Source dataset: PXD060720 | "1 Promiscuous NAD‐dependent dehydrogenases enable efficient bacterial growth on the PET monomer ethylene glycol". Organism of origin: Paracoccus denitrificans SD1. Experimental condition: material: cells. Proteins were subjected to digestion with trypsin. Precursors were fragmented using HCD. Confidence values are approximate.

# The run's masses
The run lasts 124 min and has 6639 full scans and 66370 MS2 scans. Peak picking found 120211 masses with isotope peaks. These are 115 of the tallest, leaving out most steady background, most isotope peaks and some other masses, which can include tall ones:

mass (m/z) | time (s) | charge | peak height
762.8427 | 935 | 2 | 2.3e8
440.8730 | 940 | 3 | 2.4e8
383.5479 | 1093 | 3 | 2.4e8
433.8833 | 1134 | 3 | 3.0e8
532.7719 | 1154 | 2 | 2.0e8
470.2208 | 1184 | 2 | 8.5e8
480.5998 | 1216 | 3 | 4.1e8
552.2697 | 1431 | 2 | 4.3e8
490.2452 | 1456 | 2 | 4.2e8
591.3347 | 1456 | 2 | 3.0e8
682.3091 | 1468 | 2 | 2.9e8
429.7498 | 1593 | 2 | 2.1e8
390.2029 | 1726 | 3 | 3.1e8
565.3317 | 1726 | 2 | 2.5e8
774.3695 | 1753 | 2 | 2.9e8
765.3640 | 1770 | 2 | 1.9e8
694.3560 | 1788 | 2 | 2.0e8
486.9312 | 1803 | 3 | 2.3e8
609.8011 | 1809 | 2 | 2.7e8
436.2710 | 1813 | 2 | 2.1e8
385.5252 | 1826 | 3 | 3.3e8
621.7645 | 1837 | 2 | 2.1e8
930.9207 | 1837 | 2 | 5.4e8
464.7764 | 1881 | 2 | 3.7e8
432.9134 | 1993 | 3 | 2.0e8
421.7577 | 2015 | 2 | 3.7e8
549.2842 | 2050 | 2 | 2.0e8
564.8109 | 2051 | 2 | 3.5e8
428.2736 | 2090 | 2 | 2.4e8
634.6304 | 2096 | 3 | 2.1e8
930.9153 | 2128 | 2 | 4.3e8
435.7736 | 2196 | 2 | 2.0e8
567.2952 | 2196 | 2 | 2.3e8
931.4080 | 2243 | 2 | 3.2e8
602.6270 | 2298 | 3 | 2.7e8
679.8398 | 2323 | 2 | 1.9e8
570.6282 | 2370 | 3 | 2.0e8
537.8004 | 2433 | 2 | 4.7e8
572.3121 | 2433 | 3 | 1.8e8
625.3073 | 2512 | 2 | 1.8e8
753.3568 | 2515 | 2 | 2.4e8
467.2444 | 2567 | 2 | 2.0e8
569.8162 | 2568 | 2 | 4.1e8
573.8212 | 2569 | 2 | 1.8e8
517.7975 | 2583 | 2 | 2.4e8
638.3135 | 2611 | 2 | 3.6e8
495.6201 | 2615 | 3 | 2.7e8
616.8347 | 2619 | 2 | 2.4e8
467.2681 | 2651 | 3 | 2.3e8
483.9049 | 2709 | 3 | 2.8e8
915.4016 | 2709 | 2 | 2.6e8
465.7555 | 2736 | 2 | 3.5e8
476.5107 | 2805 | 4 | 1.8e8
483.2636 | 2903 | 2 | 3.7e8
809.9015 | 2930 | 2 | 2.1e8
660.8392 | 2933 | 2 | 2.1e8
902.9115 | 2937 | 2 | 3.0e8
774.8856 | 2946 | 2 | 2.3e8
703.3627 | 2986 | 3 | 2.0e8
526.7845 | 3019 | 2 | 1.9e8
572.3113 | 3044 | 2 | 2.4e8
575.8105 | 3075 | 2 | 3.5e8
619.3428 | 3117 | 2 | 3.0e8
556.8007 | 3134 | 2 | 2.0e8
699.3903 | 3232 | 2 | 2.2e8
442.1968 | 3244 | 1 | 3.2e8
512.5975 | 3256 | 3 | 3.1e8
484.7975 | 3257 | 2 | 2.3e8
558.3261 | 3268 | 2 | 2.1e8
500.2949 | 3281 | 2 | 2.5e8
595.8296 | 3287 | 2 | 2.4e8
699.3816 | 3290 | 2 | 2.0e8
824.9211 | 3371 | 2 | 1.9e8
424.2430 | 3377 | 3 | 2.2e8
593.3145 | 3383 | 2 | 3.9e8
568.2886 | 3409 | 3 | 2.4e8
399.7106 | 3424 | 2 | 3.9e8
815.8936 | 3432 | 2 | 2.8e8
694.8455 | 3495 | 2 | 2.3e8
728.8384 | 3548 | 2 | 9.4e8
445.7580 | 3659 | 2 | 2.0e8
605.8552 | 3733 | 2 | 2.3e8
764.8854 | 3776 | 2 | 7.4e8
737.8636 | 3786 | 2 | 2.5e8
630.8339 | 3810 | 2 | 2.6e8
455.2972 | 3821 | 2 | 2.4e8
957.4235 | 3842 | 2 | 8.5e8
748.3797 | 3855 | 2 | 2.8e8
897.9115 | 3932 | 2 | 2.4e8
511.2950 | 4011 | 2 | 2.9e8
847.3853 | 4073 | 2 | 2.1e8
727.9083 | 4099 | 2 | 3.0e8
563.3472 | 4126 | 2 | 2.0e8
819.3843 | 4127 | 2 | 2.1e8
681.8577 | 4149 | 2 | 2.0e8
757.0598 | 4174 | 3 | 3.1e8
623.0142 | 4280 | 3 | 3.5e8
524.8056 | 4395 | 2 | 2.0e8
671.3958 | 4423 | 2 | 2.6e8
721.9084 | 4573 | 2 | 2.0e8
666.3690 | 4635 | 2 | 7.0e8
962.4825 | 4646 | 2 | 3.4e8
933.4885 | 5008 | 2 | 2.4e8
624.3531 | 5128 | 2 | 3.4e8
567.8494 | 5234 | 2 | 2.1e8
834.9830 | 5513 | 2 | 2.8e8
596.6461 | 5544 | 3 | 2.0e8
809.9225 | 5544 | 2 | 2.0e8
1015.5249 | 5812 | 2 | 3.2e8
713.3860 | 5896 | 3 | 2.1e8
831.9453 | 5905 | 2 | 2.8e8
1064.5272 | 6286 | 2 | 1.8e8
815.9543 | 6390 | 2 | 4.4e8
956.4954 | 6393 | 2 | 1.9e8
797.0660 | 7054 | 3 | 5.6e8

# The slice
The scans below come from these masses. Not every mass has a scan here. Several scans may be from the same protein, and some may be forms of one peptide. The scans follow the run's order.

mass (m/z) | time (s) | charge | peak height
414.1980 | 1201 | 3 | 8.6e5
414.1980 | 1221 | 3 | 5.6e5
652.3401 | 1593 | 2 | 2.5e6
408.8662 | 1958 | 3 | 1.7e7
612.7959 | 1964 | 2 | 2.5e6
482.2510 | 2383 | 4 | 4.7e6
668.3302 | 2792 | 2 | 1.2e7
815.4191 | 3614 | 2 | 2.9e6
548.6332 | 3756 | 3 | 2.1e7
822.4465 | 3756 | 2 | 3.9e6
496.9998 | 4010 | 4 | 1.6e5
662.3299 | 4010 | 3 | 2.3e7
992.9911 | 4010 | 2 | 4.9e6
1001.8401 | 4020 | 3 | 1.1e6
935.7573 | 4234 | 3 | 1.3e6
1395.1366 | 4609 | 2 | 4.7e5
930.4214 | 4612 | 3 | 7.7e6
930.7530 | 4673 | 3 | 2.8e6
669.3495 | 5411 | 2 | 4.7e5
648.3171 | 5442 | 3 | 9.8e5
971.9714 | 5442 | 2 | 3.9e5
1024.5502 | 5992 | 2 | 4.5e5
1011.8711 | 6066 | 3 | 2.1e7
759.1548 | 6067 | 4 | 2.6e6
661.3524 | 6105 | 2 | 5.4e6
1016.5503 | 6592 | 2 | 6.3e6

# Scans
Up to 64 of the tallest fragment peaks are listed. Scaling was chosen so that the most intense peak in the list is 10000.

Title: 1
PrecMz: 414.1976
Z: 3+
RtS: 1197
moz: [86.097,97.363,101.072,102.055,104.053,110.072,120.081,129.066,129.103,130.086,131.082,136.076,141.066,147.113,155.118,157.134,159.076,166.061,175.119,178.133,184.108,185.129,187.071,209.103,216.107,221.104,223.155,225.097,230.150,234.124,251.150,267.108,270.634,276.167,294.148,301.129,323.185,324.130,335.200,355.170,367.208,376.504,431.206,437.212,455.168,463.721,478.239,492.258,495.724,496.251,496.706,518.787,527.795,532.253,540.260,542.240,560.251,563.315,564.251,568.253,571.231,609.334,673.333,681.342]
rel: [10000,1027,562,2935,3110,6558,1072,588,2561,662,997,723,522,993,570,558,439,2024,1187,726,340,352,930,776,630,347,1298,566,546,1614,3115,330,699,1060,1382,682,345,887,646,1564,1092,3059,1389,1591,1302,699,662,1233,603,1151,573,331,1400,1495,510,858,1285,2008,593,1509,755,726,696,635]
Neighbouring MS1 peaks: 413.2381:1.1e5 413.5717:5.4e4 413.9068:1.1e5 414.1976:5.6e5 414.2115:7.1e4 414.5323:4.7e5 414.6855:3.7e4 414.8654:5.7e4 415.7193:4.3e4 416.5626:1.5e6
Assigned peaks: y1 +K = 147.113, y2 +M[Oxidation] = 294.148, y3 +H = 431.206, y3²⁺ = 216.107, y4 +E = 560.251, y5 +L = 673.333, y8²⁺ +ADM = 495.724, y9²⁺ +H = 564.251, y9³⁺ = 376.504, b2 +LH = 251.150, b4 +AD = 437.212, b5 +M = 568.253, b6 +L = 681.342, y1-H2O = 129.103, y1-NH3 = 130.086, y2-CH4SO = 230.150, y3-CH4SO = 367.208, y3-CH4SO²⁺ = 184.108, y4-CH4SO = 496.251, y4-H2O = 542.240, y5-CH4SO = 609.334, y8-CH4SO²⁺ = 463.721, y9-CH4SO²⁺ = 532.253, a2 = 223.155, a5 = 540.260, int. AD-CO = 159.076, int. AD = 187.071, int. HA = 209.103, int. EH = 267.108, int. HAD = 324.130, int. HADM = 455.168, imm. L/I = 86.097, imm. E = 102.055, imm. M = 104.053, imm. H = 110.072
Rank 1: LHADMLEHM[Oxidation]K [99%]
From: Phosphoenolpyruvate carboxykinase (ATP) (pckA, A1B5Z2)

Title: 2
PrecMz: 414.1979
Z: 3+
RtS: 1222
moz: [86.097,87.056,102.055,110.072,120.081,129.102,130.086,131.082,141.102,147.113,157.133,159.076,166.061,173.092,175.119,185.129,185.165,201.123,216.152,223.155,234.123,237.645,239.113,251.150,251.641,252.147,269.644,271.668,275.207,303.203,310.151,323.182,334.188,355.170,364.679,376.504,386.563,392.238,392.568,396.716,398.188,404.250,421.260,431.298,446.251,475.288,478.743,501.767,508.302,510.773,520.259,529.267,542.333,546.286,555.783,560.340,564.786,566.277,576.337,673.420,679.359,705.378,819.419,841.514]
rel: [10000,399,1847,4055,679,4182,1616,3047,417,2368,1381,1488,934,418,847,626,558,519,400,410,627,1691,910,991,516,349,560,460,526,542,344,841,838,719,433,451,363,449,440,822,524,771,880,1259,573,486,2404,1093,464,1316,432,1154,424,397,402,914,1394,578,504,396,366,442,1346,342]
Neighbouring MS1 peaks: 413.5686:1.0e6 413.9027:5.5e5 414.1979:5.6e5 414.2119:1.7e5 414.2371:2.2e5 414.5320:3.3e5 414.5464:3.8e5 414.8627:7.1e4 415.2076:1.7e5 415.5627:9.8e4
Assigned peaks: y1 +K = 147.113, y9³⁺ = 376.504, b2 +LH = 251.150, y1-H2O = 129.102, y1-NH3 = 130.086, y3-NH3 = 398.188, a2 = 223.155, imm. L/I = 86.097, imm. E = 102.055, imm. H = 110.072
Rank 1: LHADM[Oxidation]LEHMK [40%]; alternatively LHADMLEHM[Oxidation]K [20%]
From: Phosphoenolpyruvate carboxykinase (ATP) (pckA, A1B5Z2), if the peptide is right
Likely interfering peptide: M[Oxidation]LHPALEGVKK [z=3] - y2 = 275.207, y4 = 431.298, y5 = 560.340, b5 = 566.277, y6 = 673.420, b6 = 679.359, y8 = 841.514

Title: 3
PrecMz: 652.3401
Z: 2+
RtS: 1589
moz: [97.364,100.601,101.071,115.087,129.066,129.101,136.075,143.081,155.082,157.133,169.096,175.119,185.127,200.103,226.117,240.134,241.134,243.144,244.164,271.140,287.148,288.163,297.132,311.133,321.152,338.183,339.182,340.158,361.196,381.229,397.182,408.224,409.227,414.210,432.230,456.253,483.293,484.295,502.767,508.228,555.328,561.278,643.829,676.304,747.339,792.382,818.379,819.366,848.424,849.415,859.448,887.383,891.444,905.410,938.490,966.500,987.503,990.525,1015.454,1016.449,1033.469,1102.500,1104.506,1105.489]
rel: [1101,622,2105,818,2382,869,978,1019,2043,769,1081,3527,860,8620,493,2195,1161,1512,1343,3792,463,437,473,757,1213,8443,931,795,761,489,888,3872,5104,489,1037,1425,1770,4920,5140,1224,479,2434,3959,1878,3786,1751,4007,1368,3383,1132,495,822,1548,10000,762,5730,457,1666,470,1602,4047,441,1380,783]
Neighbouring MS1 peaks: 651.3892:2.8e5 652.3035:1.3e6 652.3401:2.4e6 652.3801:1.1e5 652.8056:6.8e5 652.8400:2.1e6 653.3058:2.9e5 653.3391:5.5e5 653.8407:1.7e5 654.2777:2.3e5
Assigned peaks: y1 +R = 175.119, y2 +Y = 338.183, y7 = 848.424, y8²⁺ +R = 502.767, b2 +IA = 185.127, b4 +DR = 456.253, b9 = 966.500, y2-NH3 = 321.152, y8-NH3 = 987.503, a2 = 157.133, p-NH3²⁺ = 643.829, imm. Y = 136.075
Rank 1: IADRPNIGEYR [99%]
From: Aminotransferase (Pden_3984, A1B956)
Likely interfering peptide: GAAAQSAADEAWR [z=2] - b2 = 129.066, b3 = 200.103, b4 = 271.140, y2 = 361.196, y4 = 561.278, y5 = 676.304, y6 = 747.339, y7 = 818.379, y8 = 905.410, y9 = 1033.469, y10 = 1104.506

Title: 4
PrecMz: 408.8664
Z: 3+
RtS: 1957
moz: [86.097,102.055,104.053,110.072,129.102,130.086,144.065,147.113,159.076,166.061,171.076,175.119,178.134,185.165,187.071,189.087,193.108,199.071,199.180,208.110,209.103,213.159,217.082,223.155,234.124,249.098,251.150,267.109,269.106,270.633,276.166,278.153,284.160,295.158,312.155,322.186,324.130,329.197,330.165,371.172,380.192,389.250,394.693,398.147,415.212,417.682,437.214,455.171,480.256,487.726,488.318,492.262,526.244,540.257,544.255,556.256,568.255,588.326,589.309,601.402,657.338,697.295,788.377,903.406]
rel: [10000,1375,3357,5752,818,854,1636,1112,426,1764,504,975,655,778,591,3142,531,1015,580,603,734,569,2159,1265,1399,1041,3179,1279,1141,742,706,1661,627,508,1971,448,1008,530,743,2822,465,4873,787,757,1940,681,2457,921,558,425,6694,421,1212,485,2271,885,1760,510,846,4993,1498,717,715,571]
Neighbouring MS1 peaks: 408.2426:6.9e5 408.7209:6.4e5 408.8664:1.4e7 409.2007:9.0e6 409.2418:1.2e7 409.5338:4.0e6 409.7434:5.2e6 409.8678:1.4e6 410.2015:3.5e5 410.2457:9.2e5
Compared with scan 1, this peptide measures about 15.99 Da lighter. Shared peaks include scan 1's b2, b4, b5 and y1. Moved by the same mass, divided by the ion's charge: that scan's y2 to 278.153, y3 to 415.212, y3²⁺ to 208.110, y4 to 544.255, y5 to 657.338.
Assigned peaks: y1 +K = 147.113, y2 +M = 278.153, y3 +H = 415.212, y3²⁺ = 208.110, y4 +E = 544.255, y5 +L = 657.338, y6 +M = 788.377, y6²⁺ = 394.693, y7 +D = 903.406, y8²⁺ +A = 487.726, y9²⁺ +H = 556.256, y9³⁺ = 371.172, b2 +LH = 251.150, b3 +A = 322.186, b4 +D = 437.214, b5 +M = 568.255, y1-H2O = 129.102, y1-NH3 = 130.086, y4-H2O = 526.244, a2 = 223.155, a5 = 540.257, int. AD-CO = 159.076, int. AD = 187.071, int. HA = 209.103, int. EH-H2O = 249.098, int. EH = 267.109, int. HM = 269.106, int. HAD = 324.130, int. LEH = 380.192, int. EHM = 398.147, int. HADM = 455.171, imm. L/I = 86.097, imm. E = 102.055, imm. M = 104.053, imm. H = 110.072
Rank 1: LHADMLEHMK [99%]
From: Phosphoenolpyruvate carboxykinase (ATP) (pckA, A1B5Z2)
Likely interfering peptide: DTLVLTR [z=2] - y1 = 175.119, b2 = 217.082, y2 = 276.166, b3 = 330.165, y3 = 389.250, y4 = 488.318, y5 = 601.402

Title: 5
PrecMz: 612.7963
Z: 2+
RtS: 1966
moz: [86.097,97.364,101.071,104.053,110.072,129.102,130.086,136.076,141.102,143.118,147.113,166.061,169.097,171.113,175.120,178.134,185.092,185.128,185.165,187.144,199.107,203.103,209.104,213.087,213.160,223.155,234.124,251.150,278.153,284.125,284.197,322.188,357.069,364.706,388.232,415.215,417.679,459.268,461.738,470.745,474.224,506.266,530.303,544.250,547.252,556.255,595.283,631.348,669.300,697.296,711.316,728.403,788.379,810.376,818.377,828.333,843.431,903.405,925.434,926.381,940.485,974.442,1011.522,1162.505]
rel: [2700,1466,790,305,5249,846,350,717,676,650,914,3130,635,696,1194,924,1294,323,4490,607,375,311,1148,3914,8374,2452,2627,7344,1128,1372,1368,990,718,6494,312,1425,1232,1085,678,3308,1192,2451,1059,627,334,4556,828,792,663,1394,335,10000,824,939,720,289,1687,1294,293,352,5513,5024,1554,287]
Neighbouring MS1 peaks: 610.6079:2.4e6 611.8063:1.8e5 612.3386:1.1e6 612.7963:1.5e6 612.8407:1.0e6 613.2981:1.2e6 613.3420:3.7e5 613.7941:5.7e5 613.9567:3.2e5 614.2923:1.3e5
Same neutral mass as scan 4, in a different charge state and at about the same time. Shared peaks include that scan's b3, y1, y2, y3, y4, y6, y7 and y9²⁺.
Assigned peaks: y1 +K = 147.113, y2 +M = 278.153, y3 +H = 415.215, y4 +E = 544.250, y6 +ML = 788.379, y7 +D = 903.405, y8 +A = 974.442, y9²⁺ +H = 556.255, b2 +LH = 251.150, b3 +A = 322.188, b7 = 810.376, b8²⁺ +H = 474.224, y1-H2O = 129.102, y1-NH3 = 130.086, y9-H2O²⁺ = 547.252, a2 = 223.155, imm. L/I = 86.097, imm. M = 104.053, imm. H = 110.072
Rank 1: LHADMLEHMK [99%]
From: Phosphoenolpyruvate carboxykinase (ATP) (pckA, A1B5Z2)
Likely interfering peptide: VLAPDPTAAAAAR [z=2] - y1 = 175.120, b2 = 213.160, b3 = 284.197, y4 = 388.232, y5 = 459.268, y6 = 530.303, y7 = 631.348, y8 = 728.403, y9 = 843.431, y10 = 940.485, y11 = 1011.522

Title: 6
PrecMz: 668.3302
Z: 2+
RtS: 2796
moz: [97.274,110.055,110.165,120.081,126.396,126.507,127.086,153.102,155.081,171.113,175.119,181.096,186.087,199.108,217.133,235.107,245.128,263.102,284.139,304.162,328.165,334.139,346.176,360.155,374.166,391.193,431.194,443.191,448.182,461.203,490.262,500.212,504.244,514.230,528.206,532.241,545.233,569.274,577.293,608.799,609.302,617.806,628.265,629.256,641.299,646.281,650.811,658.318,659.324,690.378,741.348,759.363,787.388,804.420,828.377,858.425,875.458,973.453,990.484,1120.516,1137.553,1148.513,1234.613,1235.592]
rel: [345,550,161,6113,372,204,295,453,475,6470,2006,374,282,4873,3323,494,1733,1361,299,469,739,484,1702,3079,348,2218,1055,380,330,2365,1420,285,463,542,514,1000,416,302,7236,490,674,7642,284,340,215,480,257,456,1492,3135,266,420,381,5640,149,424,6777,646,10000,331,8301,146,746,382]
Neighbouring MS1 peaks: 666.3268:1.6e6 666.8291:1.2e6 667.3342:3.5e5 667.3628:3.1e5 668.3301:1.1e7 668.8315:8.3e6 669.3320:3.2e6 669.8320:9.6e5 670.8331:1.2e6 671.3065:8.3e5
Assigned peaks: y1 +R = 175.119, y2 +E = 304.162, y3 +S = 391.193, y4 +V = 490.262, y5 +S = 577.293, y6 +L = 690.378, y7 +N = 804.420, y8 +A = 875.458, y9 +D = 990.484, y10 +F = 1137.553, y10²⁺ = 569.274, y11 +P = 1234.613, y11²⁺ = 617.806, b2 +TP = 199.108, b3 +F = 346.176, b4 +D = 461.203, b5 +A = 532.241, b6 +N = 646.281, b7 +L = 759.363, y3-NH3 = 374.166, y7-NH3 = 787.388, y8-NH3 = 858.425, y9-NH3 = 973.453, y10-NH3 = 1120.516, y11-H2O²⁺ = 608.799, b2-H2O = 181.096, b3-H2O = 328.165, b4-H2O = 443.191, b5-H2O = 514.230, b6-NH3 = 629.256, a2 = 171.113, a5 = 504.244, p-H2O²⁺ = 659.324, int. AN = 186.087, int. PF-CO = 217.133, int. FD-CO = 235.107, int. PF = 245.128, int. FD = 263.102, int. FDA = 334.139, int. PFD = 360.155, int. PFDA = 431.194, int. FDAN = 448.182, int. PFDAN = 545.233, int. PFDANL = 658.318, imm. F = 120.081, y11-H2O²⁺ iso1 = 609.302
Rank 1: TPFDANLSVSER [99%]
From: Aminotransferase (Pden_3984, A1B956)

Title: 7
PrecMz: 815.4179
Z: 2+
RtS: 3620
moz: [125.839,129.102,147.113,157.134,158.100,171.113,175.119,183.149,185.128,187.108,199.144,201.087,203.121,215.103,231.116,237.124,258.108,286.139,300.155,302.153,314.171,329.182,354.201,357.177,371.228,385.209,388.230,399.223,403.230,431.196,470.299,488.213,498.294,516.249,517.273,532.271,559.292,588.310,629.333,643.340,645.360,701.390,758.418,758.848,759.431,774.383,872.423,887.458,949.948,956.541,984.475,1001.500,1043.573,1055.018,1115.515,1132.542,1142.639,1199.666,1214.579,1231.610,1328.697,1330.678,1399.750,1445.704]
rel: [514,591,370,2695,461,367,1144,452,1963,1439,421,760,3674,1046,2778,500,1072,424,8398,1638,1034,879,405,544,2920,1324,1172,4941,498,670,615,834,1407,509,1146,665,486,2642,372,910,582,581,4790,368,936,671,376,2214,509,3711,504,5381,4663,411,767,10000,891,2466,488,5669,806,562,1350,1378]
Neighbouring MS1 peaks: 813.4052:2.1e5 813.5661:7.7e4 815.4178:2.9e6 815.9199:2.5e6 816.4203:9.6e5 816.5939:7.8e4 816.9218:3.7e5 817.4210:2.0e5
Assigned peaks: y1 +R = 175.119, y3 +NV = 388.230, y4 +E = 517.273, y5 +A = 588.310, y6 +L = 701.390, y7 +G = 758.418, y8 +E = 887.458, y9 +N = 1001.500, y10 +M = 1132.542, y11 +V = 1231.610, y12 +V = 1330.678, y13 +D = 1445.704, b2 +AI = 185.128, b3 +D = 300.155, b4 +V = 399.223, b5 +V = 498.294, b6 +M = 629.333, b8 +NE = 872.423, y9-NH3 = 984.475, y10-NH3 = 1115.515, y11-NH3 = 1214.579, a2 = 157.134, a4 = 371.228, a5 = 470.299, int. GL = 171.113, int. DV-CO = 187.108, int. VV = 199.144, int. AE = 201.087, int. DV = 215.103, int. DVV = 314.171
Rank 1: AIDVVMNEGLAENVR [99%]
From: Aminotransferase (Pden_3984, A1B956)
Likely interfering peptide: MVAEGVSPTLIENAAK [z=2] - y1 = 147.113, b2 = 231.116, b3 = 302.153, y4 = 403.230, b4 = 431.196, b5 = 488.213, y5 = 532.271, y6 = 645.360, y9 = 956.541, y10 = 1043.573, y11 = 1142.639, y12 = 1199.666, y13 = 1328.697, y14 = 1399.750

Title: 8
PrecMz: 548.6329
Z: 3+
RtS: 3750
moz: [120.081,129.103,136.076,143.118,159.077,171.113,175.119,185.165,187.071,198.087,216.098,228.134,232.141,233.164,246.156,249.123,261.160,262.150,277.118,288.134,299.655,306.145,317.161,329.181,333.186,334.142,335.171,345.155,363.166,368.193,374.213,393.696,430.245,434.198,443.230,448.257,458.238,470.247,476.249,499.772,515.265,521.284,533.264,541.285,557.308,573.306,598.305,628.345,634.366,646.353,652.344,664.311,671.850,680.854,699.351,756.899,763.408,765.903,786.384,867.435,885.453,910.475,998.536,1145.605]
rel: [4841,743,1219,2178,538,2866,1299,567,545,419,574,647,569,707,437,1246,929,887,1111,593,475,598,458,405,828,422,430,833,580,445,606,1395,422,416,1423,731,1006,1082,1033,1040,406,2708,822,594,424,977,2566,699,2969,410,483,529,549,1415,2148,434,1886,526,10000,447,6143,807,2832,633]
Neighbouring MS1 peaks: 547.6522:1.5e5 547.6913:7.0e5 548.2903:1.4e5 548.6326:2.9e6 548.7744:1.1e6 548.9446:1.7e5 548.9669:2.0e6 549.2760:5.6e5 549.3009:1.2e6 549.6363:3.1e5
Assigned peaks: y1 +R = 175.119, y2 +G = 232.141, y3 +T = 333.186, y4 +H = 470.247, y5 +A = 541.285, y6 +G = 598.305, y6²⁺ = 299.655, y7 +T = 699.351, y8 +S = 786.384, y8²⁺ = 393.696, y9 +V = 885.453, y9²⁺ = 443.230, y10 +L = 998.536, y10²⁺ = 499.772, y11 +F = 1145.605, y11²⁺ = 573.306, y13²⁺ +GT = 652.344, y14²⁺ +G = 680.854, y16²⁺ +GL = 765.903, b2 +LG = 171.113, b7 = 646.353, y9-H2O = 867.435, y14-H2O²⁺ = 671.850, y16-H2O²⁺ = 756.899, b7-H2O = 628.345, a2 = 143.118, int. GT = 159.077, int. GGT-H2O = 198.087, int. GGT = 216.098, int. GLG = 228.134, int. FL-CO = 233.164, int. TF = 249.123, int. FL = 261.160, int. GTF-H2O = 288.134, int. GTF = 306.145, int. LGGT = 329.181, int. GGTF = 363.166, imm. F = 120.081
Rank 1: LGLGGTFLVSTGAHTGR [99%]
From: Phosphoenolpyruvate carboxykinase (ATP) (pckA, A1B5Z2)

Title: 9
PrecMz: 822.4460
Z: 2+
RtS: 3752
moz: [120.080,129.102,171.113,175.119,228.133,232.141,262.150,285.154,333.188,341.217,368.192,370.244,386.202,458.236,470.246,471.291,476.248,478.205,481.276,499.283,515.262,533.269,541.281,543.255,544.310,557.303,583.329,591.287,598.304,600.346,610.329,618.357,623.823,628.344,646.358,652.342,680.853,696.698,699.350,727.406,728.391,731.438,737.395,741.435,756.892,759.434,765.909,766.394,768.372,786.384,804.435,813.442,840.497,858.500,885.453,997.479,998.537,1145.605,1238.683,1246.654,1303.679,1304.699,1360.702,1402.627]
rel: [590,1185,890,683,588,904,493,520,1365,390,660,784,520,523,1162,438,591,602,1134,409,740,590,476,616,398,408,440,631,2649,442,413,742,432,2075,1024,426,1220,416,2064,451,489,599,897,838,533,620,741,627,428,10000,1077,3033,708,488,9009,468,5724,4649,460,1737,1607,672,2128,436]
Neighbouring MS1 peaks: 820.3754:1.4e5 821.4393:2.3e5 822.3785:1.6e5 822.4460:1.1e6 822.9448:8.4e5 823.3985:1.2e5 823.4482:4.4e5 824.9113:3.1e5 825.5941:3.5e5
Same neutral mass as scan 8, at another charge and at about the same time. Recurring here: that scan's y7, y8, y9, y10, y11, y13²⁺, y14²⁺ and y16²⁺.
Assigned peaks: y1 +R = 175.119, y2 +G = 232.141, y3 +T = 333.188, y4 +H = 470.246, y5 +A = 541.281, y6 +G = 598.304, y7 +T = 699.350, y8 +S = 786.384, y9 +V = 885.453, y10 +L = 998.537, y11 +F = 1145.605, y12 +T = 1246.654, y12²⁺ = 623.823, y13 +G = 1303.679, y13²⁺ = 652.342, y14 +G = 1360.702, y14²⁺ = 680.853, y15²⁺ +L = 737.395, y16²⁺ +G = 765.909, b2 +LG = 171.113, b4 +LG = 341.217, b6 +GT = 499.283, b7 +F = 646.358, b8 +L = 759.434, b9 +V = 858.500, y8-H2O = 768.372, y15-H2O²⁺ = 728.391, y16-H2O²⁺ = 756.892, b6-H2O = 481.276, b7-H2O = 628.344, b8-H2O = 741.435, b9-H2O = 840.497, a6 = 471.291, a7 = 618.357, p-H2O²⁺ = 813.442, int. GLG = 228.133, int. GLGG = 285.154, imm. F = 120.080
Rank 1: LGLGGTFLVSTGAHTGR [99%]
From: Phosphoenolpyruvate carboxykinase (ATP) (pckA, A1B5Z2)

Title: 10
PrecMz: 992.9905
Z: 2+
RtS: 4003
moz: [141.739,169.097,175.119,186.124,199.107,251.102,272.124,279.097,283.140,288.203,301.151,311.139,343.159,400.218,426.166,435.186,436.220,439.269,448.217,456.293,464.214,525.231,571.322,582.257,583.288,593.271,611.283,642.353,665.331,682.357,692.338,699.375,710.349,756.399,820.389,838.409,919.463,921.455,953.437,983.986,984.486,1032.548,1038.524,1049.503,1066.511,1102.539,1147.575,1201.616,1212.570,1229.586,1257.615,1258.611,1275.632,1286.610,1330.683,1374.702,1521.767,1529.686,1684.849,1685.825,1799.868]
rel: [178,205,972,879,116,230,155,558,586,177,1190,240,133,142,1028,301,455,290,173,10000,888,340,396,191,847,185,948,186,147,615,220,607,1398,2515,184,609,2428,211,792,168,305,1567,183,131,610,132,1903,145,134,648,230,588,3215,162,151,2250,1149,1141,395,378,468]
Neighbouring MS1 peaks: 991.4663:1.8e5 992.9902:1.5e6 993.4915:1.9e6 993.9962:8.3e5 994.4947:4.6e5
Assigned peaks: y1 +R = 175.119, y2 +L = 288.203, y4 +PA = 456.293, y5 +D = 571.322, y6 +A = 642.353, y7 +G = 699.375, y8 +G = 756.399, y9 +Y = 919.463, y10 +L = 1032.548, y11 +D = 1147.575, y12 +Q = 1275.632, y13 +V = 1374.702, y14 +F = 1521.767, y16 +DY = 1799.868, b2 +GK = 186.124, b3 +D = 301.151, b4 +Y = 464.214, b5 +F = 611.283, b6 +V = 710.349, b7 +Q = 838.409, b8 +D = 953.437, b9 +L = 1066.511, b10 +Y = 1229.586, b11 +G = 1286.610, b14 +GAD = 1529.686, y4-NH3 = 439.269, y7-NH3 = 682.357, y12-H2O = 1257.615, y12-NH3 = 1258.611, b2-NH3 = 169.097, b3-H2O = 283.140, b5-H2O = 593.271, b6-H2O = 692.338, b9-NH3 = 1049.503, a4 = 436.220, a5 = 583.288, a9 = 1038.524, p-H2O²⁺ = 983.986, p-NH3²⁺ = 984.486, int. DY-CO = 251.102, int. DY = 279.097, int. YF = 311.139, int. VQD = 343.159, int. DYF = 426.166, int. DYFV = 525.231
Rank 1: GKDYFVQDLYGGADPALR [99%]
From: Phosphoenolpyruvate carboxykinase (ATP) (pckA, A1B5Z2)

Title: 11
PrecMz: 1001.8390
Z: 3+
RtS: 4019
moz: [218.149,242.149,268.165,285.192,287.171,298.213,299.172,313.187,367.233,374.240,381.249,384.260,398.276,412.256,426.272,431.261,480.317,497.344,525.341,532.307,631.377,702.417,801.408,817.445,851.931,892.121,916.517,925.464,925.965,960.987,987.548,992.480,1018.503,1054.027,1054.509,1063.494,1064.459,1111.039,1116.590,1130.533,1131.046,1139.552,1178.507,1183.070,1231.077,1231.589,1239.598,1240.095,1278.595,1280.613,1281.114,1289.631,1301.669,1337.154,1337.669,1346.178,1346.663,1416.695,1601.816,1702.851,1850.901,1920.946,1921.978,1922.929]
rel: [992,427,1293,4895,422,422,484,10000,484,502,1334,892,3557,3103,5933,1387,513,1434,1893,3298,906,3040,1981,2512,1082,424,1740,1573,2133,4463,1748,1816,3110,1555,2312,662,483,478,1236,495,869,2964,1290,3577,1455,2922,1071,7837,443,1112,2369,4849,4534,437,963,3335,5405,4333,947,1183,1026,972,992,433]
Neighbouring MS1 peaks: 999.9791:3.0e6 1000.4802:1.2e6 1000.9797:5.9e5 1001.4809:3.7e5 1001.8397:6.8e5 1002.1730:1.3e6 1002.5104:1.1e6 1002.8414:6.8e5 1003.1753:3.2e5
Assigned peaks: -
Rank 1: no reliable match

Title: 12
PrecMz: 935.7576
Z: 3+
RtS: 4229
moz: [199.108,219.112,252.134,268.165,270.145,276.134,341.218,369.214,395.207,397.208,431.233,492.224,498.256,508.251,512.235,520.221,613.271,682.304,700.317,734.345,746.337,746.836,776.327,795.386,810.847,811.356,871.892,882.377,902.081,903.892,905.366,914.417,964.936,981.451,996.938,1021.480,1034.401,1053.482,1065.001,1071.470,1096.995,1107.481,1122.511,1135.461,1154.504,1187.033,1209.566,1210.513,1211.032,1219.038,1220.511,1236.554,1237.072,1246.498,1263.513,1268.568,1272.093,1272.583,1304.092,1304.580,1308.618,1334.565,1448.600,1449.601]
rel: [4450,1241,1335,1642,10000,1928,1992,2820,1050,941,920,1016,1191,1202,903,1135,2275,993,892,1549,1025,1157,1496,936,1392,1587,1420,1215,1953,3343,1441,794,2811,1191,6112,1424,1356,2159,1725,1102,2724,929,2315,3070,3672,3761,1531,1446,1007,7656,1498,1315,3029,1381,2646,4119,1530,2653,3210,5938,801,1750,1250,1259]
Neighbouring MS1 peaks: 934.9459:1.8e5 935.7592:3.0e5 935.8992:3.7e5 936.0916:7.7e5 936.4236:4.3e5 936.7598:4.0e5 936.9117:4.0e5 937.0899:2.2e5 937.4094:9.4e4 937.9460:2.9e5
Assigned peaks: y3²⁺ +FDR = 219.112, y4 +A = 508.251, y6 +PE = 734.345, y9 +PM[Oxidation]E = 1107.481, y12²⁺ +NNR = 746.337, y13²⁺ +E = 810.847, y14²⁺ +W = 903.892, y15²⁺ +W = 996.938, y16²⁺ +I = 1053.482, y17²⁺ +S = 1096.995, y18²⁺ +D = 1154.504, y19²⁺ +E = 1219.038, y20²⁺ +V = 1268.568, y21²⁺ +A = 1304.092, y22³⁺ +P = 902.081, b2 +TP = 199.108, b3 +A = 270.145, b4 +V = 369.214, b5 +E = 498.256, b7 +DS = 700.317, y14-CH4SO²⁺ = 871.892, y15-CH4SO²⁺ = 964.936, y16-CH4SO²⁺ = 1021.480, y17-CH4SO²⁺ = 1065.001, y18-CH4SO²⁺ = 1122.511, y19-CH4SO²⁺ = 1187.033, y19-NH3²⁺ = 1210.513, b3-H2O = 252.134, b7-H2O = 682.304, b8-H2O = 795.386, b9-H2O = 981.451, a4 = 341.218, int. PAV = 268.165, int. PAVE = 397.208, int. PAVED = 512.235, y12²⁺ iso1 = 746.836
Rank 1: TPAVEDSIWWENNRPM[Oxidation]EPEAFDR [99%]
From: Phosphoenolpyruvate carboxykinase (ATP) (pckA, A1B5Z2)
Likely interfering peptide: AFGFNAQTEEYGDM[Oxidation]FK [z=2] - b3 = 276.134, y6 = 776.327, y7 = 905.366, y9 = 1135.461, y10 = 1263.513, y11 = 1334.565, y12 = 1448.600

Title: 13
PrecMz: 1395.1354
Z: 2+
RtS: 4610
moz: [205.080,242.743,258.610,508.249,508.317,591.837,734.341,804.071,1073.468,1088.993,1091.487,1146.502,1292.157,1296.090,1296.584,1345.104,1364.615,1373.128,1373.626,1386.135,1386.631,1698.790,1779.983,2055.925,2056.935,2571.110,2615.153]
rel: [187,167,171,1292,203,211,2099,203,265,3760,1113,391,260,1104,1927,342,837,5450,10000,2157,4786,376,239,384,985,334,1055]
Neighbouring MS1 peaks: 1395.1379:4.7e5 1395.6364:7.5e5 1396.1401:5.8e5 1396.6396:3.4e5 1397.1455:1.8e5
Relative to scan 12, the neutral mass is about 15.99 Da lighter. Shared peaks include scan 12's y4 and y6. Moved by the same mass, divided by the ion's charge: scan 12's y9 to 1091.487, y17²⁺ to 1088.993, y18²⁺ to 1146.502, y21²⁺ to 1296.090.
Assigned peaks: y4 = 508.249, y6 +PE = 734.341, y9 +PME = 1091.487, y17²⁺ = 1088.993, y18²⁺ +D = 1146.502, y21²⁺ +AVE = 1296.090, b14 = 1698.790, b17 +PME = 2055.925, b22 = 2615.153, y9-H2O = 1073.468, b11-H2O = 1296.584, p-H2O²⁺ = 1386.135, p-NH3²⁺ = 1386.631
Rank 1: TPAVEDSIWWENNRPMEPEAFDR [90%]
From: Phosphoenolpyruvate carboxykinase (ATP) (pckA, A1B5Z2)

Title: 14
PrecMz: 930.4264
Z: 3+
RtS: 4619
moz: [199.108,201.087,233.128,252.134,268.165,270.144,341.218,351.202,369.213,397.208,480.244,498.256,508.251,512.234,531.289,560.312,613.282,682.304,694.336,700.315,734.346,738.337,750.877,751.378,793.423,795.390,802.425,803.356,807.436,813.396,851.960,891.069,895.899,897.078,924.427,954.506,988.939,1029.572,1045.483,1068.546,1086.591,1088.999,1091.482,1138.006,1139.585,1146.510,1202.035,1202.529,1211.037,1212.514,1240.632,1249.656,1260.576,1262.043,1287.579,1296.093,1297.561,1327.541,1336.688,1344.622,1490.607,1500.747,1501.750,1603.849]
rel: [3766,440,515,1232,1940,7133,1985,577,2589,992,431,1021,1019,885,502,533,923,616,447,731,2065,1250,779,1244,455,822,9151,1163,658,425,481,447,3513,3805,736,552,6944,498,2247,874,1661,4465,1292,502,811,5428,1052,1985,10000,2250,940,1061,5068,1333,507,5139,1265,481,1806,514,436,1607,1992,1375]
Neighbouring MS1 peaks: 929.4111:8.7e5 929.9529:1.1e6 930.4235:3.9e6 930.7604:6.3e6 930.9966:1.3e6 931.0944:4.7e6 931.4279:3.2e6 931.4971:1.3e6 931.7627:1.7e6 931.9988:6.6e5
Same neutral mass as scan 13, at another charge and at about the same time. Shared peaks include that scan's y4, y6, y9, y17²⁺, y18²⁺ and y21²⁺.
Assigned peaks: y4 = 508.251, y6 +PE = 734.346, y9 +PME = 1091.482, y12²⁺ +NNR = 738.337, y14²⁺ +WE = 895.899, y15²⁺ +W = 988.939, y16²⁺ +I = 1045.483, y17²⁺ +S = 1088.999, y18²⁺ +D = 1146.510, y19²⁺ +E = 1211.037, y20²⁺ +V = 1260.576, y21²⁺ +A = 1296.093, y22²⁺ +P = 1344.622, b2 +TP = 199.108, b3 +A = 270.144, b4 +V = 369.213, b5 +E = 498.256, b6 +D = 613.282, b7 +S = 700.315, b8 +I = 813.396, y18-NH3²⁺ = 1138.006, y19-H2O²⁺ = 1202.035, y19-NH3²⁺ = 1202.529, y21-NH3²⁺ = 1287.579, b3-H2O = 252.134, b4-H2O = 351.202, b5-H2O = 480.244, b7-H2O = 682.304, b8-H2O = 795.390, a4 = 341.218, p-H2O³⁺ = 924.427, int. EA = 201.087, int. PAV = 268.165, int. PAVE = 397.208, int. PAVED = 512.234
Rank 1: TPAVEDSIWWENNRPMEPEAFDR [99%]
From: Phosphoenolpyruvate carboxykinase (ATP) (pckA, A1B5Z2)
Likely interfering peptide: ASVPGLSYGGGIEIGGLGTR [z=2] - y6 = 560.312, y11 = 1029.572, y12 = 1086.591, y13 = 1249.656, y14 = 1336.688, y17 = 1603.849

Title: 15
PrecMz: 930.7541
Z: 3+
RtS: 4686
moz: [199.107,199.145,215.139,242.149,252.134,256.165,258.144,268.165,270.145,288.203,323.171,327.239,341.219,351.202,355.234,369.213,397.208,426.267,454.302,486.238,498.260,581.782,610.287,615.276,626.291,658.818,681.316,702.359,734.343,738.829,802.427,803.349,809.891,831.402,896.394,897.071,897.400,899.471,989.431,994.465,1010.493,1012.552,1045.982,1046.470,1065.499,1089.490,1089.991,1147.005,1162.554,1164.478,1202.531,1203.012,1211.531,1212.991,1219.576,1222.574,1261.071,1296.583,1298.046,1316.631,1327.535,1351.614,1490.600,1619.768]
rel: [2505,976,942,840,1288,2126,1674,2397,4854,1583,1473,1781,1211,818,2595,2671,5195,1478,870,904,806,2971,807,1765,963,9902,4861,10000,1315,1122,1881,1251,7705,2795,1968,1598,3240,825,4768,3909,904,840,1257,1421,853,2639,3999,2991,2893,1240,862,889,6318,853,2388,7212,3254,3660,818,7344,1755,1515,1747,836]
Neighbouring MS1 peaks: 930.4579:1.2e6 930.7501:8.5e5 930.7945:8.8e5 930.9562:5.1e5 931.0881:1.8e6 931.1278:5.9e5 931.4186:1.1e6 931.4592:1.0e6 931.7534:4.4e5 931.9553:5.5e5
Relative to scan 14, this peptide measures about 0.98 Da heavier. Recurring here: scan 14's b2, b3, b4, b5 and y6. Shifted by that mass, divided by the ion's charge: scan 14's y12²⁺ to 738.829, y14²⁺ to 896.394, y15²⁺ to 989.431, y16²⁺ to 1045.982, y17²⁺ to 1089.490.
Assigned peaks: y6 = 734.343, y11²⁺ = 681.316, y12²⁺ +N[Deamidated] = 738.829, y13²⁺ +E = 803.349, y14²⁺ +W = 896.394, y15²⁺ +W = 989.431, y16²⁺ +I = 1045.982, y17²⁺ +S = 1089.490, y18²⁺ +D = 1147.005, y19²⁺ +E = 1211.531, y20²⁺ +V = 1261.071, y21²⁺ +A = 1296.583, y22³⁺ +P = 897.071, b2 +TP = 199.107, b3 +A = 270.145, b4 +V = 369.213, b5 +E = 498.260, y19-H2O²⁺ = 1202.531, y19-NH3²⁺ = 1203.012, b3-H2O = 252.134, b4-H2O = 351.202, a3 = 242.149, a4 = 341.219, int. PAV = 268.165, int. PAVE = 397.208, y22³⁺ iso1 = 897.400, y17²⁺ iso1 = 1089.991
Rank 1: TPAVEDSIWWEN[Deamidated]NRPMEPEAFDR [95%]
From: Phosphoenolpyruvate carboxykinase (ATP) (pckA, A1B5Z2)

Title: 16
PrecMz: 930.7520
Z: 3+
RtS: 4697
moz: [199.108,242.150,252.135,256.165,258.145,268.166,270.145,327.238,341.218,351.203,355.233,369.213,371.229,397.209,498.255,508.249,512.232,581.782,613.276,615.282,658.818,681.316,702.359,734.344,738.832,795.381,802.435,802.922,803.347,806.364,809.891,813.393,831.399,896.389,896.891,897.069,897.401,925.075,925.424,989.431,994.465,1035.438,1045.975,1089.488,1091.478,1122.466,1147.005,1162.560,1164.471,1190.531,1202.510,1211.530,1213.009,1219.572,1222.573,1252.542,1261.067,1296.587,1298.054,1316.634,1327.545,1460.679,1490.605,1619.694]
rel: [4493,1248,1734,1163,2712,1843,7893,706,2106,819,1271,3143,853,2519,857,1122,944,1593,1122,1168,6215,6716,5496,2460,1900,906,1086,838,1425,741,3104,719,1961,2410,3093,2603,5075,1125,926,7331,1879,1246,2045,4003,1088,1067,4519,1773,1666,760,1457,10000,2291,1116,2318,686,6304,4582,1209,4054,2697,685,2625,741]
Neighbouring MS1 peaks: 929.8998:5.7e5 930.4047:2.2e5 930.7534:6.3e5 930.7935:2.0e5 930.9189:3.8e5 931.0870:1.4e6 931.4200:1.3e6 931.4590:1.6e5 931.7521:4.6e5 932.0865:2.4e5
Same precursor as scan 15 and at about the same time. The peaks in common include that scan's y15²⁺, y16²⁺, y17²⁺, y18²⁺, y19²⁺, y20²⁺, y21²⁺ and y22³⁺.
Assigned peaks: y4 = 508.249, y6 +PE = 734.344, y9 +PME = 1091.478, y11²⁺ +NR = 681.316, y12²⁺ +N[Deamidated] = 738.832, y13²⁺ +E = 803.347, y14²⁺ +W = 896.389, y15²⁺ +W = 989.431, y16²⁺ +I = 1045.975, y17²⁺ +S = 1089.488, y18²⁺ +D = 1147.005, y19²⁺ +E = 1211.530, y20²⁺ +V = 1261.067, y21²⁺ +A = 1296.587, y22³⁺ +P = 897.069, b2 +TP = 199.108, b3 +A = 270.145, b4 +V = 369.213, b5 +E = 498.255, b6 +D = 613.276, b8 +SI = 813.393, y10-H2O²⁺ = 615.282, y19-H2O²⁺ = 1202.510, y20-NH3²⁺ = 1252.542, b3-H2O = 252.135, b4-H2O = 351.203, b8-H2O = 795.381, a3 = 242.150, a4 = 341.218, p-NH3³⁺ = 925.075, int. PAV = 268.166, int. PAVE = 397.209, int. PAVED = 512.232, y14²⁺ iso1 = 896.891, y22³⁺ iso1 = 897.401
Rank 1: TPAVEDSIWWEN[Deamidated]NRPMEPEAFDR [95%]
From: Phosphoenolpyruvate carboxykinase (ATP) (pckA, A1B5Z2)

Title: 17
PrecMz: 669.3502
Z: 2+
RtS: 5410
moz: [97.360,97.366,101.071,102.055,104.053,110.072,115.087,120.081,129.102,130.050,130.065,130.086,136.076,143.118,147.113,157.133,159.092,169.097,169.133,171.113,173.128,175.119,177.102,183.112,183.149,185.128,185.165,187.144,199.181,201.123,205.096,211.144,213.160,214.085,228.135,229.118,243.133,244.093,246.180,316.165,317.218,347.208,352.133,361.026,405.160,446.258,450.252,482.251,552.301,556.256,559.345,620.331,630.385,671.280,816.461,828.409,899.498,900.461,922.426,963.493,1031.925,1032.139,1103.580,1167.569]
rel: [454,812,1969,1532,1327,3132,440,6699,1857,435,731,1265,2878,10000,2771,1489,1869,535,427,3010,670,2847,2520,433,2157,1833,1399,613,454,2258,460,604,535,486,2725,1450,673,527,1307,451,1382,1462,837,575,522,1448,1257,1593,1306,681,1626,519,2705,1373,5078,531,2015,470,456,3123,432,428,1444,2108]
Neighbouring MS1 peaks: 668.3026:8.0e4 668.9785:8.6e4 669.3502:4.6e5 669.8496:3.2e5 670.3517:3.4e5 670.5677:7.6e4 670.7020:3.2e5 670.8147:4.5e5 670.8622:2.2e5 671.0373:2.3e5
Assigned peaks: y1 +K = 147.113, y2 +V = 246.180, y3 +A = 317.218, y4 +E = 446.258, y5 +L = 559.345, y6 +A = 630.385, y7 +W = 816.461, y8 +M[Oxidation] = 963.493, y8²⁺ = 482.251, y10 +GF = 1167.569, b2 +GI = 171.113, b3 +G = 228.135, y1-H2O = 129.102, y1-NH3 = 130.086, y8-CH4SO = 899.498, y8-CH4SO²⁺ = 450.252, y10-CH4SO = 1103.580, a2 = 143.118, int. AL-CO = 157.133, int. GF-CO = 177.102, int. AL = 185.128, int. GF = 205.096, int. LE = 243.133, int. GFM[Oxidation] = 352.133, int. M[Oxidation]WA = 405.160, imm. E = 102.055, imm. M = 104.053, imm. F = 120.081, imm. W = 159.092
Rank 1: GIGFM[Oxidation]WALEAVK [99%]
From: Aminotransferase (Pden_3984, A1B956)

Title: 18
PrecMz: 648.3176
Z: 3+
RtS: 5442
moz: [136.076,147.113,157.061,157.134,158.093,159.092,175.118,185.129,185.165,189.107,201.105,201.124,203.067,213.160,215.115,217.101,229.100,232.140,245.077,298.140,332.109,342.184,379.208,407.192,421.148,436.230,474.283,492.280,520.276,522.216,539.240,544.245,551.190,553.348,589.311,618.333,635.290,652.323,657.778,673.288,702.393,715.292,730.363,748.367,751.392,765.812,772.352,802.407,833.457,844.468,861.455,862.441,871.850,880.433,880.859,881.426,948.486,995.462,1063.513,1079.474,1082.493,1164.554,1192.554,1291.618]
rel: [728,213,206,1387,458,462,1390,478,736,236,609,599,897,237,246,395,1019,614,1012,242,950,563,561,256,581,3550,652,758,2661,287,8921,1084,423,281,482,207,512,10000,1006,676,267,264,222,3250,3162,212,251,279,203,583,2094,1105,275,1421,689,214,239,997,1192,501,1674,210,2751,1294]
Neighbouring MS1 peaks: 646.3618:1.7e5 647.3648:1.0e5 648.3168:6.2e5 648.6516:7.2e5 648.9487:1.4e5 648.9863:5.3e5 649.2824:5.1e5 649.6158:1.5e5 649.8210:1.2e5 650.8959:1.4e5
Assigned peaks: y1 +R = 175.118, y2 +G = 232.140, y3 +F = 379.208, y4 +G = 436.230, y5 +C = 539.240, y6 +I = 652.323, y7 +V = 751.392, y8 +E = 880.433, y9 +D = 995.462, y10 +S = 1082.493, b3 +KYD = 407.192, b4 +I = 520.276, b6 +PM = 748.367, b7 +I = 861.455, b8 +S = 948.486, b9 +D = 1063.513, b10 +E = 1192.554, b11 +V = 1291.618, y1-NH3 = 158.093, y2-NH3 = 215.115, y5-NH3 = 522.216, y6-NH3 = 635.290, b6-H2O = 730.363, a4 = 492.280, a7 = 833.457, a10 = 1164.554, int. VI-CO = 185.165, int. IC-CO = 189.107, int. PM-CO = 201.105, int. IS = 201.124, int. SD = 203.067, int. VI = 213.160, int. IC = 217.101, int. PM = 229.100, int. DE = 245.077, int. SDE = 332.109, int. IPM = 342.184, int. PMISD = 544.245, int. PMISDE = 673.288, imm. Y = 136.076
Rank 1: KYDIPMISDEVICGFGR [90%]
From: Aminotransferase (Pden_3984, A1B956)

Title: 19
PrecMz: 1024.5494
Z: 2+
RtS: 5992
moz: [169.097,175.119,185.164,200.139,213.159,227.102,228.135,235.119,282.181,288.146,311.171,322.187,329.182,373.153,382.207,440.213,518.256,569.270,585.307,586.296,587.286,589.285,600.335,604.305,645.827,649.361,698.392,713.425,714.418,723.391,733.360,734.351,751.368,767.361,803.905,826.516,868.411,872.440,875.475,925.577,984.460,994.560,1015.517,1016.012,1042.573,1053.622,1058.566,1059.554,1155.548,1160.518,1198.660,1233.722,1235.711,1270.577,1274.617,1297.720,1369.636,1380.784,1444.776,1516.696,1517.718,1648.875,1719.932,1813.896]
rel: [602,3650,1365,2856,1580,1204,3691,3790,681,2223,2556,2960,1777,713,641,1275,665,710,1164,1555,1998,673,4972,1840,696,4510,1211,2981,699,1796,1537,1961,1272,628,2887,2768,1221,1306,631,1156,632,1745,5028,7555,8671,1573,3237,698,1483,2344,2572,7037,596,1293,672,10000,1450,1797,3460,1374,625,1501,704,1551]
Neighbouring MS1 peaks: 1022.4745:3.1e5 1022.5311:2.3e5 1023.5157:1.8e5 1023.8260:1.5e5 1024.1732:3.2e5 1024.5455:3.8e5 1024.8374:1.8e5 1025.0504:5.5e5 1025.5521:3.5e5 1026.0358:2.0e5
Assigned peaks: y6 = 600.335, y7 +L = 713.425, y8 +I = 826.516, y9 +V = 925.577, y11 +GA = 1053.622, y13 +PM[Oxidation] = 1297.720, y13²⁺ = 649.361, y14 +F = 1444.776, y16 +GF = 1648.875, y17 +A = 1719.932, b2 +NL = 228.135, b3 +T = 329.182, b6 +AGF = 604.305, b7 +F = 751.368, y13-CH4SO = 1233.722, y14-CH4SO = 1380.784, b3-H2O = 311.171, b4-H2O = 382.207, b5-NH3 = 440.213, b6-H2O = 586.296, b6-NH3 = 587.286, b7-H2O = 733.360, b7-NH3 = 734.351, b18-NH3 = 1813.896, a2 = 200.139, int. VI-CO = 185.164, int. VI = 213.159, int. PM[Oxidation]GA = 373.153, int. PM[Oxidation]GAVI = 585.307
Rank 1: NLTAGFFPM[Oxidation]GAVILGPDLAK [99%]
From: Aminotransferase (Pden_3984, A1B956)

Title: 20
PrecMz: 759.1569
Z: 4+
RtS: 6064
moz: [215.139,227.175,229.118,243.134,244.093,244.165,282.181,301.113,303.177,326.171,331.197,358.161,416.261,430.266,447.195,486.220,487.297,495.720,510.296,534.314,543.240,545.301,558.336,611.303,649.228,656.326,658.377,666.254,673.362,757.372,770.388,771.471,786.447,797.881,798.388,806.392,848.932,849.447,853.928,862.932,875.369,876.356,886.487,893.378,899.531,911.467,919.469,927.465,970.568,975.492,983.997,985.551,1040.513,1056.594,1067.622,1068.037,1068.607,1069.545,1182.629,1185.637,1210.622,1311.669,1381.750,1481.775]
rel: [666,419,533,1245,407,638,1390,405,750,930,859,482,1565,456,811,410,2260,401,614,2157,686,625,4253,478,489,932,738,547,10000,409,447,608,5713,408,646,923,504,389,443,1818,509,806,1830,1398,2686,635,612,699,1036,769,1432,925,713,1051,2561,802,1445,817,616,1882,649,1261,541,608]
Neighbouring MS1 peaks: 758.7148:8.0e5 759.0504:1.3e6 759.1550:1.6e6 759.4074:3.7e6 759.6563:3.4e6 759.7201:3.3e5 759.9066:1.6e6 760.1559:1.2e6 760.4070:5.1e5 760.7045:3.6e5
Assigned peaks: y2 +QR = 303.177, y3 +I = 416.261, y4 +A = 487.297, y5 +A = 558.336, y6 +D = 673.362, y7 +I = 786.447, y8 +L = 899.531, y9 +A = 970.568, y10 +P = 1067.622, y10²⁺ = 534.314, b2 +LE = 243.134, b3 +D = 358.161, b4 +Q = 486.220, b5 +G = 543.240, b6 +I = 656.326, b7 +T = 757.372, b15²⁺ = 806.392, b16²⁺ +L = 862.932, b17²⁺ +L = 919.469, b18²⁺ +E = 983.997, b20²⁺ +PA = 1068.037, b15-NH3²⁺ = 797.881, b16-H2O²⁺ = 853.928, b18-NH3²⁺ = 975.492, a2 = 215.139, int. LL = 227.175, int. ID = 229.118, int. DQ = 244.093, int. PAL = 282.181, int. DQG = 301.113, int. PALID = 510.296, b15-NH3²⁺ iso1 = 798.388
Rank 1: LEDQGITGLGNVHYNLLEPALIDAAIQR [99%]
From: Phosphoenolpyruvate carboxykinase (ATP) (pckA, A1B5Z2)

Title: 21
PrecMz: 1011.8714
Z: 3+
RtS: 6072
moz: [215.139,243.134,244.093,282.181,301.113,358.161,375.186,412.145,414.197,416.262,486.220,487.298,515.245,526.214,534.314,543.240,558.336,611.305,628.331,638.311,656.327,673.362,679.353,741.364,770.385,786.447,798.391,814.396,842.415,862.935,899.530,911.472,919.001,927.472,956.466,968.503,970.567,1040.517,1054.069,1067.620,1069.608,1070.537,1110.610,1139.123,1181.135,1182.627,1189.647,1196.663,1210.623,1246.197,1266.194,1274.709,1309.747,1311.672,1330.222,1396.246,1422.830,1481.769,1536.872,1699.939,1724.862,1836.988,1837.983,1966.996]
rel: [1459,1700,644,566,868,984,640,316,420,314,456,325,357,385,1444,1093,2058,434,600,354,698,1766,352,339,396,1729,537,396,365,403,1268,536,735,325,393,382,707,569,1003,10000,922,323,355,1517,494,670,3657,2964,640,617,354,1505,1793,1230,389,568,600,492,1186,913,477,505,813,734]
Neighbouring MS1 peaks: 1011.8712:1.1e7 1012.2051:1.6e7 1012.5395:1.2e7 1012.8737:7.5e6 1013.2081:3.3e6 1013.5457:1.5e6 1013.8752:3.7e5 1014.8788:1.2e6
Same neutral mass as scan 20, at another charge and at about the same time. Recurring here: that scan's y4, y5, y6, y7, y8, y9, y10 and y10²⁺.
Assigned peaks: y3 +IQR = 416.262, y4 +A = 487.298, y5 +A = 558.336, y6 +D = 673.362, y7 +I = 786.447, y8 +L = 899.530, y9 +A = 970.567, y10 +P = 1067.620, y10²⁺ = 534.314, y11 +E = 1196.663, y12 +L = 1309.747, y13 +L = 1422.830, y14 +N = 1536.872, y15 +Y = 1699.939, y16 +H = 1836.988, y16²⁺ = 919.001, y19²⁺ +GNV = 1054.069, y20²⁺ +L = 1110.610, y21²⁺ +G = 1139.123, y22²⁺ +T = 1189.647, y23²⁺ +I = 1246.197, y24²⁺ +G = 1274.709, y26²⁺ +DQ = 1396.246, b2 +LE = 243.134, b3 +D = 358.161, b4 +Q = 486.220, b5 +G = 543.240, b6 +I = 656.327, b8 +TG = 814.396, b9 +L = 927.472, b16 = 1724.862, b16²⁺ = 862.935, b18 +LE = 1966.996, b22²⁺ = 1181.135, y24-NH3²⁺ = 1266.194, y25-NH3²⁺ = 1330.222, b5-NH3 = 526.214, b6-H2O = 638.311, a2 = 215.139, a5 = 515.245, a6 = 628.331, int. DQ = 244.093, int. PAL = 282.181, int. DQG = 301.113, int. DQGI = 414.197, y16 iso1 = 1837.983
Rank 1: LEDQGITGLGNVHYNLLEPALIDAAIQR [99%]
From: Phosphoenolpyruvate carboxykinase (ATP) (pckA, A1B5Z2)

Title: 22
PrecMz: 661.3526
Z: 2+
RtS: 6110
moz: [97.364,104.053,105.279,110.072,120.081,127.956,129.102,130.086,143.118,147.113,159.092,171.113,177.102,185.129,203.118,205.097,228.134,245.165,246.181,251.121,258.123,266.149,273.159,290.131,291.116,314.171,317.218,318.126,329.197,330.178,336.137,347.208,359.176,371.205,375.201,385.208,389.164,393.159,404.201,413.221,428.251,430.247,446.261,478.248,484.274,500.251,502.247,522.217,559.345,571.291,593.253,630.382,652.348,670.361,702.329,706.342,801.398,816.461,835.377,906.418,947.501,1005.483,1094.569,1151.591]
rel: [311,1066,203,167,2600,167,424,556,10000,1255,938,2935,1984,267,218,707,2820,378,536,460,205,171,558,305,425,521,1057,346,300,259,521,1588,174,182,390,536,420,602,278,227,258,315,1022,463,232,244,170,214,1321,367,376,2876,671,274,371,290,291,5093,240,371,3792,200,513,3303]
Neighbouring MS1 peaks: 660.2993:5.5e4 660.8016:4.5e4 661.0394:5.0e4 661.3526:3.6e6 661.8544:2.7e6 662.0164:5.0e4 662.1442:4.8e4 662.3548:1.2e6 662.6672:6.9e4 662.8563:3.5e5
Relative to scan 17, the neutral mass is about 16.00 Da lighter. Recurring here: scan 17's b3, y1, y2, y3, y4, y5, y6 and y7. Shifted by that mass: that scan's y8 to 947.501, y10 to 1151.591.
Assigned peaks: y1 +K = 147.113, y2 +V = 246.181, y3 +A = 317.218, y4 +E = 446.261, y5 +L = 559.345, y6 +A = 630.382, y7 +W = 816.461, y8 +M = 947.501, y9 +F = 1094.569, y10 +G = 1151.591, b2 +GI = 171.113, b3 +G = 228.134, b4 +F = 375.201, b9 = 1005.483, y1-H2O = 129.102, y1-NH3 = 130.086, y4-H2O = 428.251, a2 = 143.118, a4 = 347.208, p-H2O²⁺ = 652.348, int. GF-CO = 177.102, int. AL = 185.129, int. GF = 205.097, int. WA = 258.123, int. MW-CO = 290.131, int. ALE = 314.171, int. MW = 318.126, int. GFM = 336.137, int. WAL = 371.205, int. ALEA = 385.208, int. MWA = 389.164, int. WALE = 500.251, int. MWAL = 502.247, int. GFMW = 522.217, imm. M = 104.053, imm. F = 120.081, imm. W = 159.092
Rank 1: GIGFMWALEAVK [99%]
From: Aminotransferase (Pden_3984, A1B956)

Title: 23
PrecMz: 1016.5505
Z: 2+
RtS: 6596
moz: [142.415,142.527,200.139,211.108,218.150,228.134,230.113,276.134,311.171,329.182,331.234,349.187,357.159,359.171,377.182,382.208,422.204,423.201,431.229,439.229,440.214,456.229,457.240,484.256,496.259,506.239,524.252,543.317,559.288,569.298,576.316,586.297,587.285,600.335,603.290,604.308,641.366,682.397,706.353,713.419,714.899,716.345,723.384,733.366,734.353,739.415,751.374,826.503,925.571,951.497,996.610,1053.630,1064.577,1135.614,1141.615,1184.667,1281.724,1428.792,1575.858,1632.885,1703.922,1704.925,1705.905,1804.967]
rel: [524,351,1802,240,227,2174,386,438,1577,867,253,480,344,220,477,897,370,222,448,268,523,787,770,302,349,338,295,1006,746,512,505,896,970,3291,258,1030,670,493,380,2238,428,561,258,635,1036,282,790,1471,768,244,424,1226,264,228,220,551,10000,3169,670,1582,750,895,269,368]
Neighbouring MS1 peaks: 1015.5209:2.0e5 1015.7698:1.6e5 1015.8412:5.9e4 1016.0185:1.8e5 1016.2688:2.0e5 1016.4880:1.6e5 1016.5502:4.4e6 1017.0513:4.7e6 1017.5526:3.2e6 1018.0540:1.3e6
Against scan 19, this peptide measures about 16.00 Da lighter. The peaks in common include that scan's b3, b6, b7, y6, y7, y8, y9 and y11. Shifted by that mass, divided by the ion's charge: that scan's y13 to 1281.724, y13²⁺ to 641.366, y14 to 1428.792, y16 to 1632.885, y17 to 1703.922.
Assigned peaks: y2 +AK = 218.150, y3 +L = 331.234, y5 +PD = 543.317, y6 +G = 600.335, y7 +L = 713.419, y8 +I = 826.503, y9 +V = 925.571, y10 +A = 996.610, y11 +G = 1053.630, y12 +M = 1184.667, y13 +P = 1281.724, y13²⁺ = 641.366, y14 +F = 1428.792, y14²⁺ = 714.899, y15 +F = 1575.858, y16 +G = 1632.885, y17 +A = 1703.922, y18 +T = 1804.967, b2 +NL = 228.134, b3 +T = 329.182, b5 +AG = 457.240, b6 +F = 604.308, b7 +F = 751.374, b2-NH3 = 211.108, b3-H2O = 311.171, b4-H2O = 382.208, b5-H2O = 439.229, b5-NH3 = 440.214, b6-H2O = 586.297, b6-NH3 = 587.285, b7-H2O = 733.366, b7-NH3 = 734.353, a2 = 200.139, a6 = 576.316, a7 = 723.384, int. TAG = 230.113, int. AGF = 276.134, int. PMGA = 357.159, int. TAGF = 377.182, int. AGFF = 423.201, int. PMGAV = 456.229, y17 iso1 = 1704.925
Rank 1: NLTAGFFPMGAVILGPDLAK [99%]
From: Aminotransferase (Pden_3984, A1B956)

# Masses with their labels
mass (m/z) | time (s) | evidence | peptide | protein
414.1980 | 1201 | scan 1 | LHADMLEHM[Oxidation]K | pckA
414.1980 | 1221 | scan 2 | LHADM[Oxidation]LEHMK (only a guess) | pckA, if the peptide is right
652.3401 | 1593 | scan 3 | IADRPNIGEYR | Aminotransferase (A1B956)
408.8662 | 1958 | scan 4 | LHADMLEHMK | pckA
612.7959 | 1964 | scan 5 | LHADMLEHMK | pckA
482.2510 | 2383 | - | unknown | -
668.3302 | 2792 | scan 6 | TPFDANLSVSER | Aminotransferase (A1B956)
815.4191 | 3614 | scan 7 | AIDVVMNEGLAENVR | Aminotransferase (A1B956)
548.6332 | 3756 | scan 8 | LGLGGTFLVSTGAHTGR | pckA
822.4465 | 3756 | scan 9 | LGLGGTFLVSTGAHTGR | pckA
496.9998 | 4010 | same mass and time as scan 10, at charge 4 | GKDYFVQDLYGGADPALR | pckA
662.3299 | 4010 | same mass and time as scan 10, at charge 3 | GKDYFVQDLYGGADPALR | pckA
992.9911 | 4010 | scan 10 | GKDYFVQDLYGGADPALR | pckA
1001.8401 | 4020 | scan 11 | unknown | -
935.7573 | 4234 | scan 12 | TPAVEDSIWWENNRPM[Oxidation]EPEAFDR | pckA
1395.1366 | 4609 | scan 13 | TPAVEDSIWWENNRPMEPEAFDR | pckA
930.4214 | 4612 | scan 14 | TPAVEDSIWWENNRPMEPEAFDR | pckA
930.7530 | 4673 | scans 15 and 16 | TPAVEDSIWWEN[Deamidated]NRPMEPEAFDR | pckA
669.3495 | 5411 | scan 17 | GIGFM[Oxidation]WALEAVK | Aminotransferase (A1B956)
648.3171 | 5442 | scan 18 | KYDIPMISDEVICGFGR | Aminotransferase (A1B956)
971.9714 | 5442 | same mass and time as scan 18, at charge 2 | KYDIPMISDEVICGFGR | Aminotransferase (A1B956)
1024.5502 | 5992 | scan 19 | NLTAGFFPM[Oxidation]GAVILGPDLAK | Aminotransferase (A1B956)
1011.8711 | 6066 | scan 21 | LEDQGITGLGNVHYNLLEPALIDAAIQR | pckA
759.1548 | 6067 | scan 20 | LEDQGITGLGNVHYNLLEPALIDAAIQR | pckA
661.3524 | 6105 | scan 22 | GIGFMWALEAVK | Aminotransferase (A1B956)
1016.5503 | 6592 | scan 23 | NLTAGFFPMGAVILGPDLAK | Aminotransferase (A1B956)

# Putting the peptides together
- Scans 1, 4, 5, 8, 9, 10, 12, 13, 14, 15, 16, 20 and 21: 5 peptides of Phosphoenolpyruvate carboxykinase (ATP) (pckA, A1B5Z2). These scans cover residues 12-39, 44-60 and 70-120 of its 532 residues. Scan 2 may belong here too.
- Scans 3, 6, 7, 17, 18, 19, 22 and 23: 6 peptides of Aminotransferase (Pden_3984, A1B956). These scans cover residues 248-264, 286-305, 336-350, 363-385 and 391-402 of its 453 residues.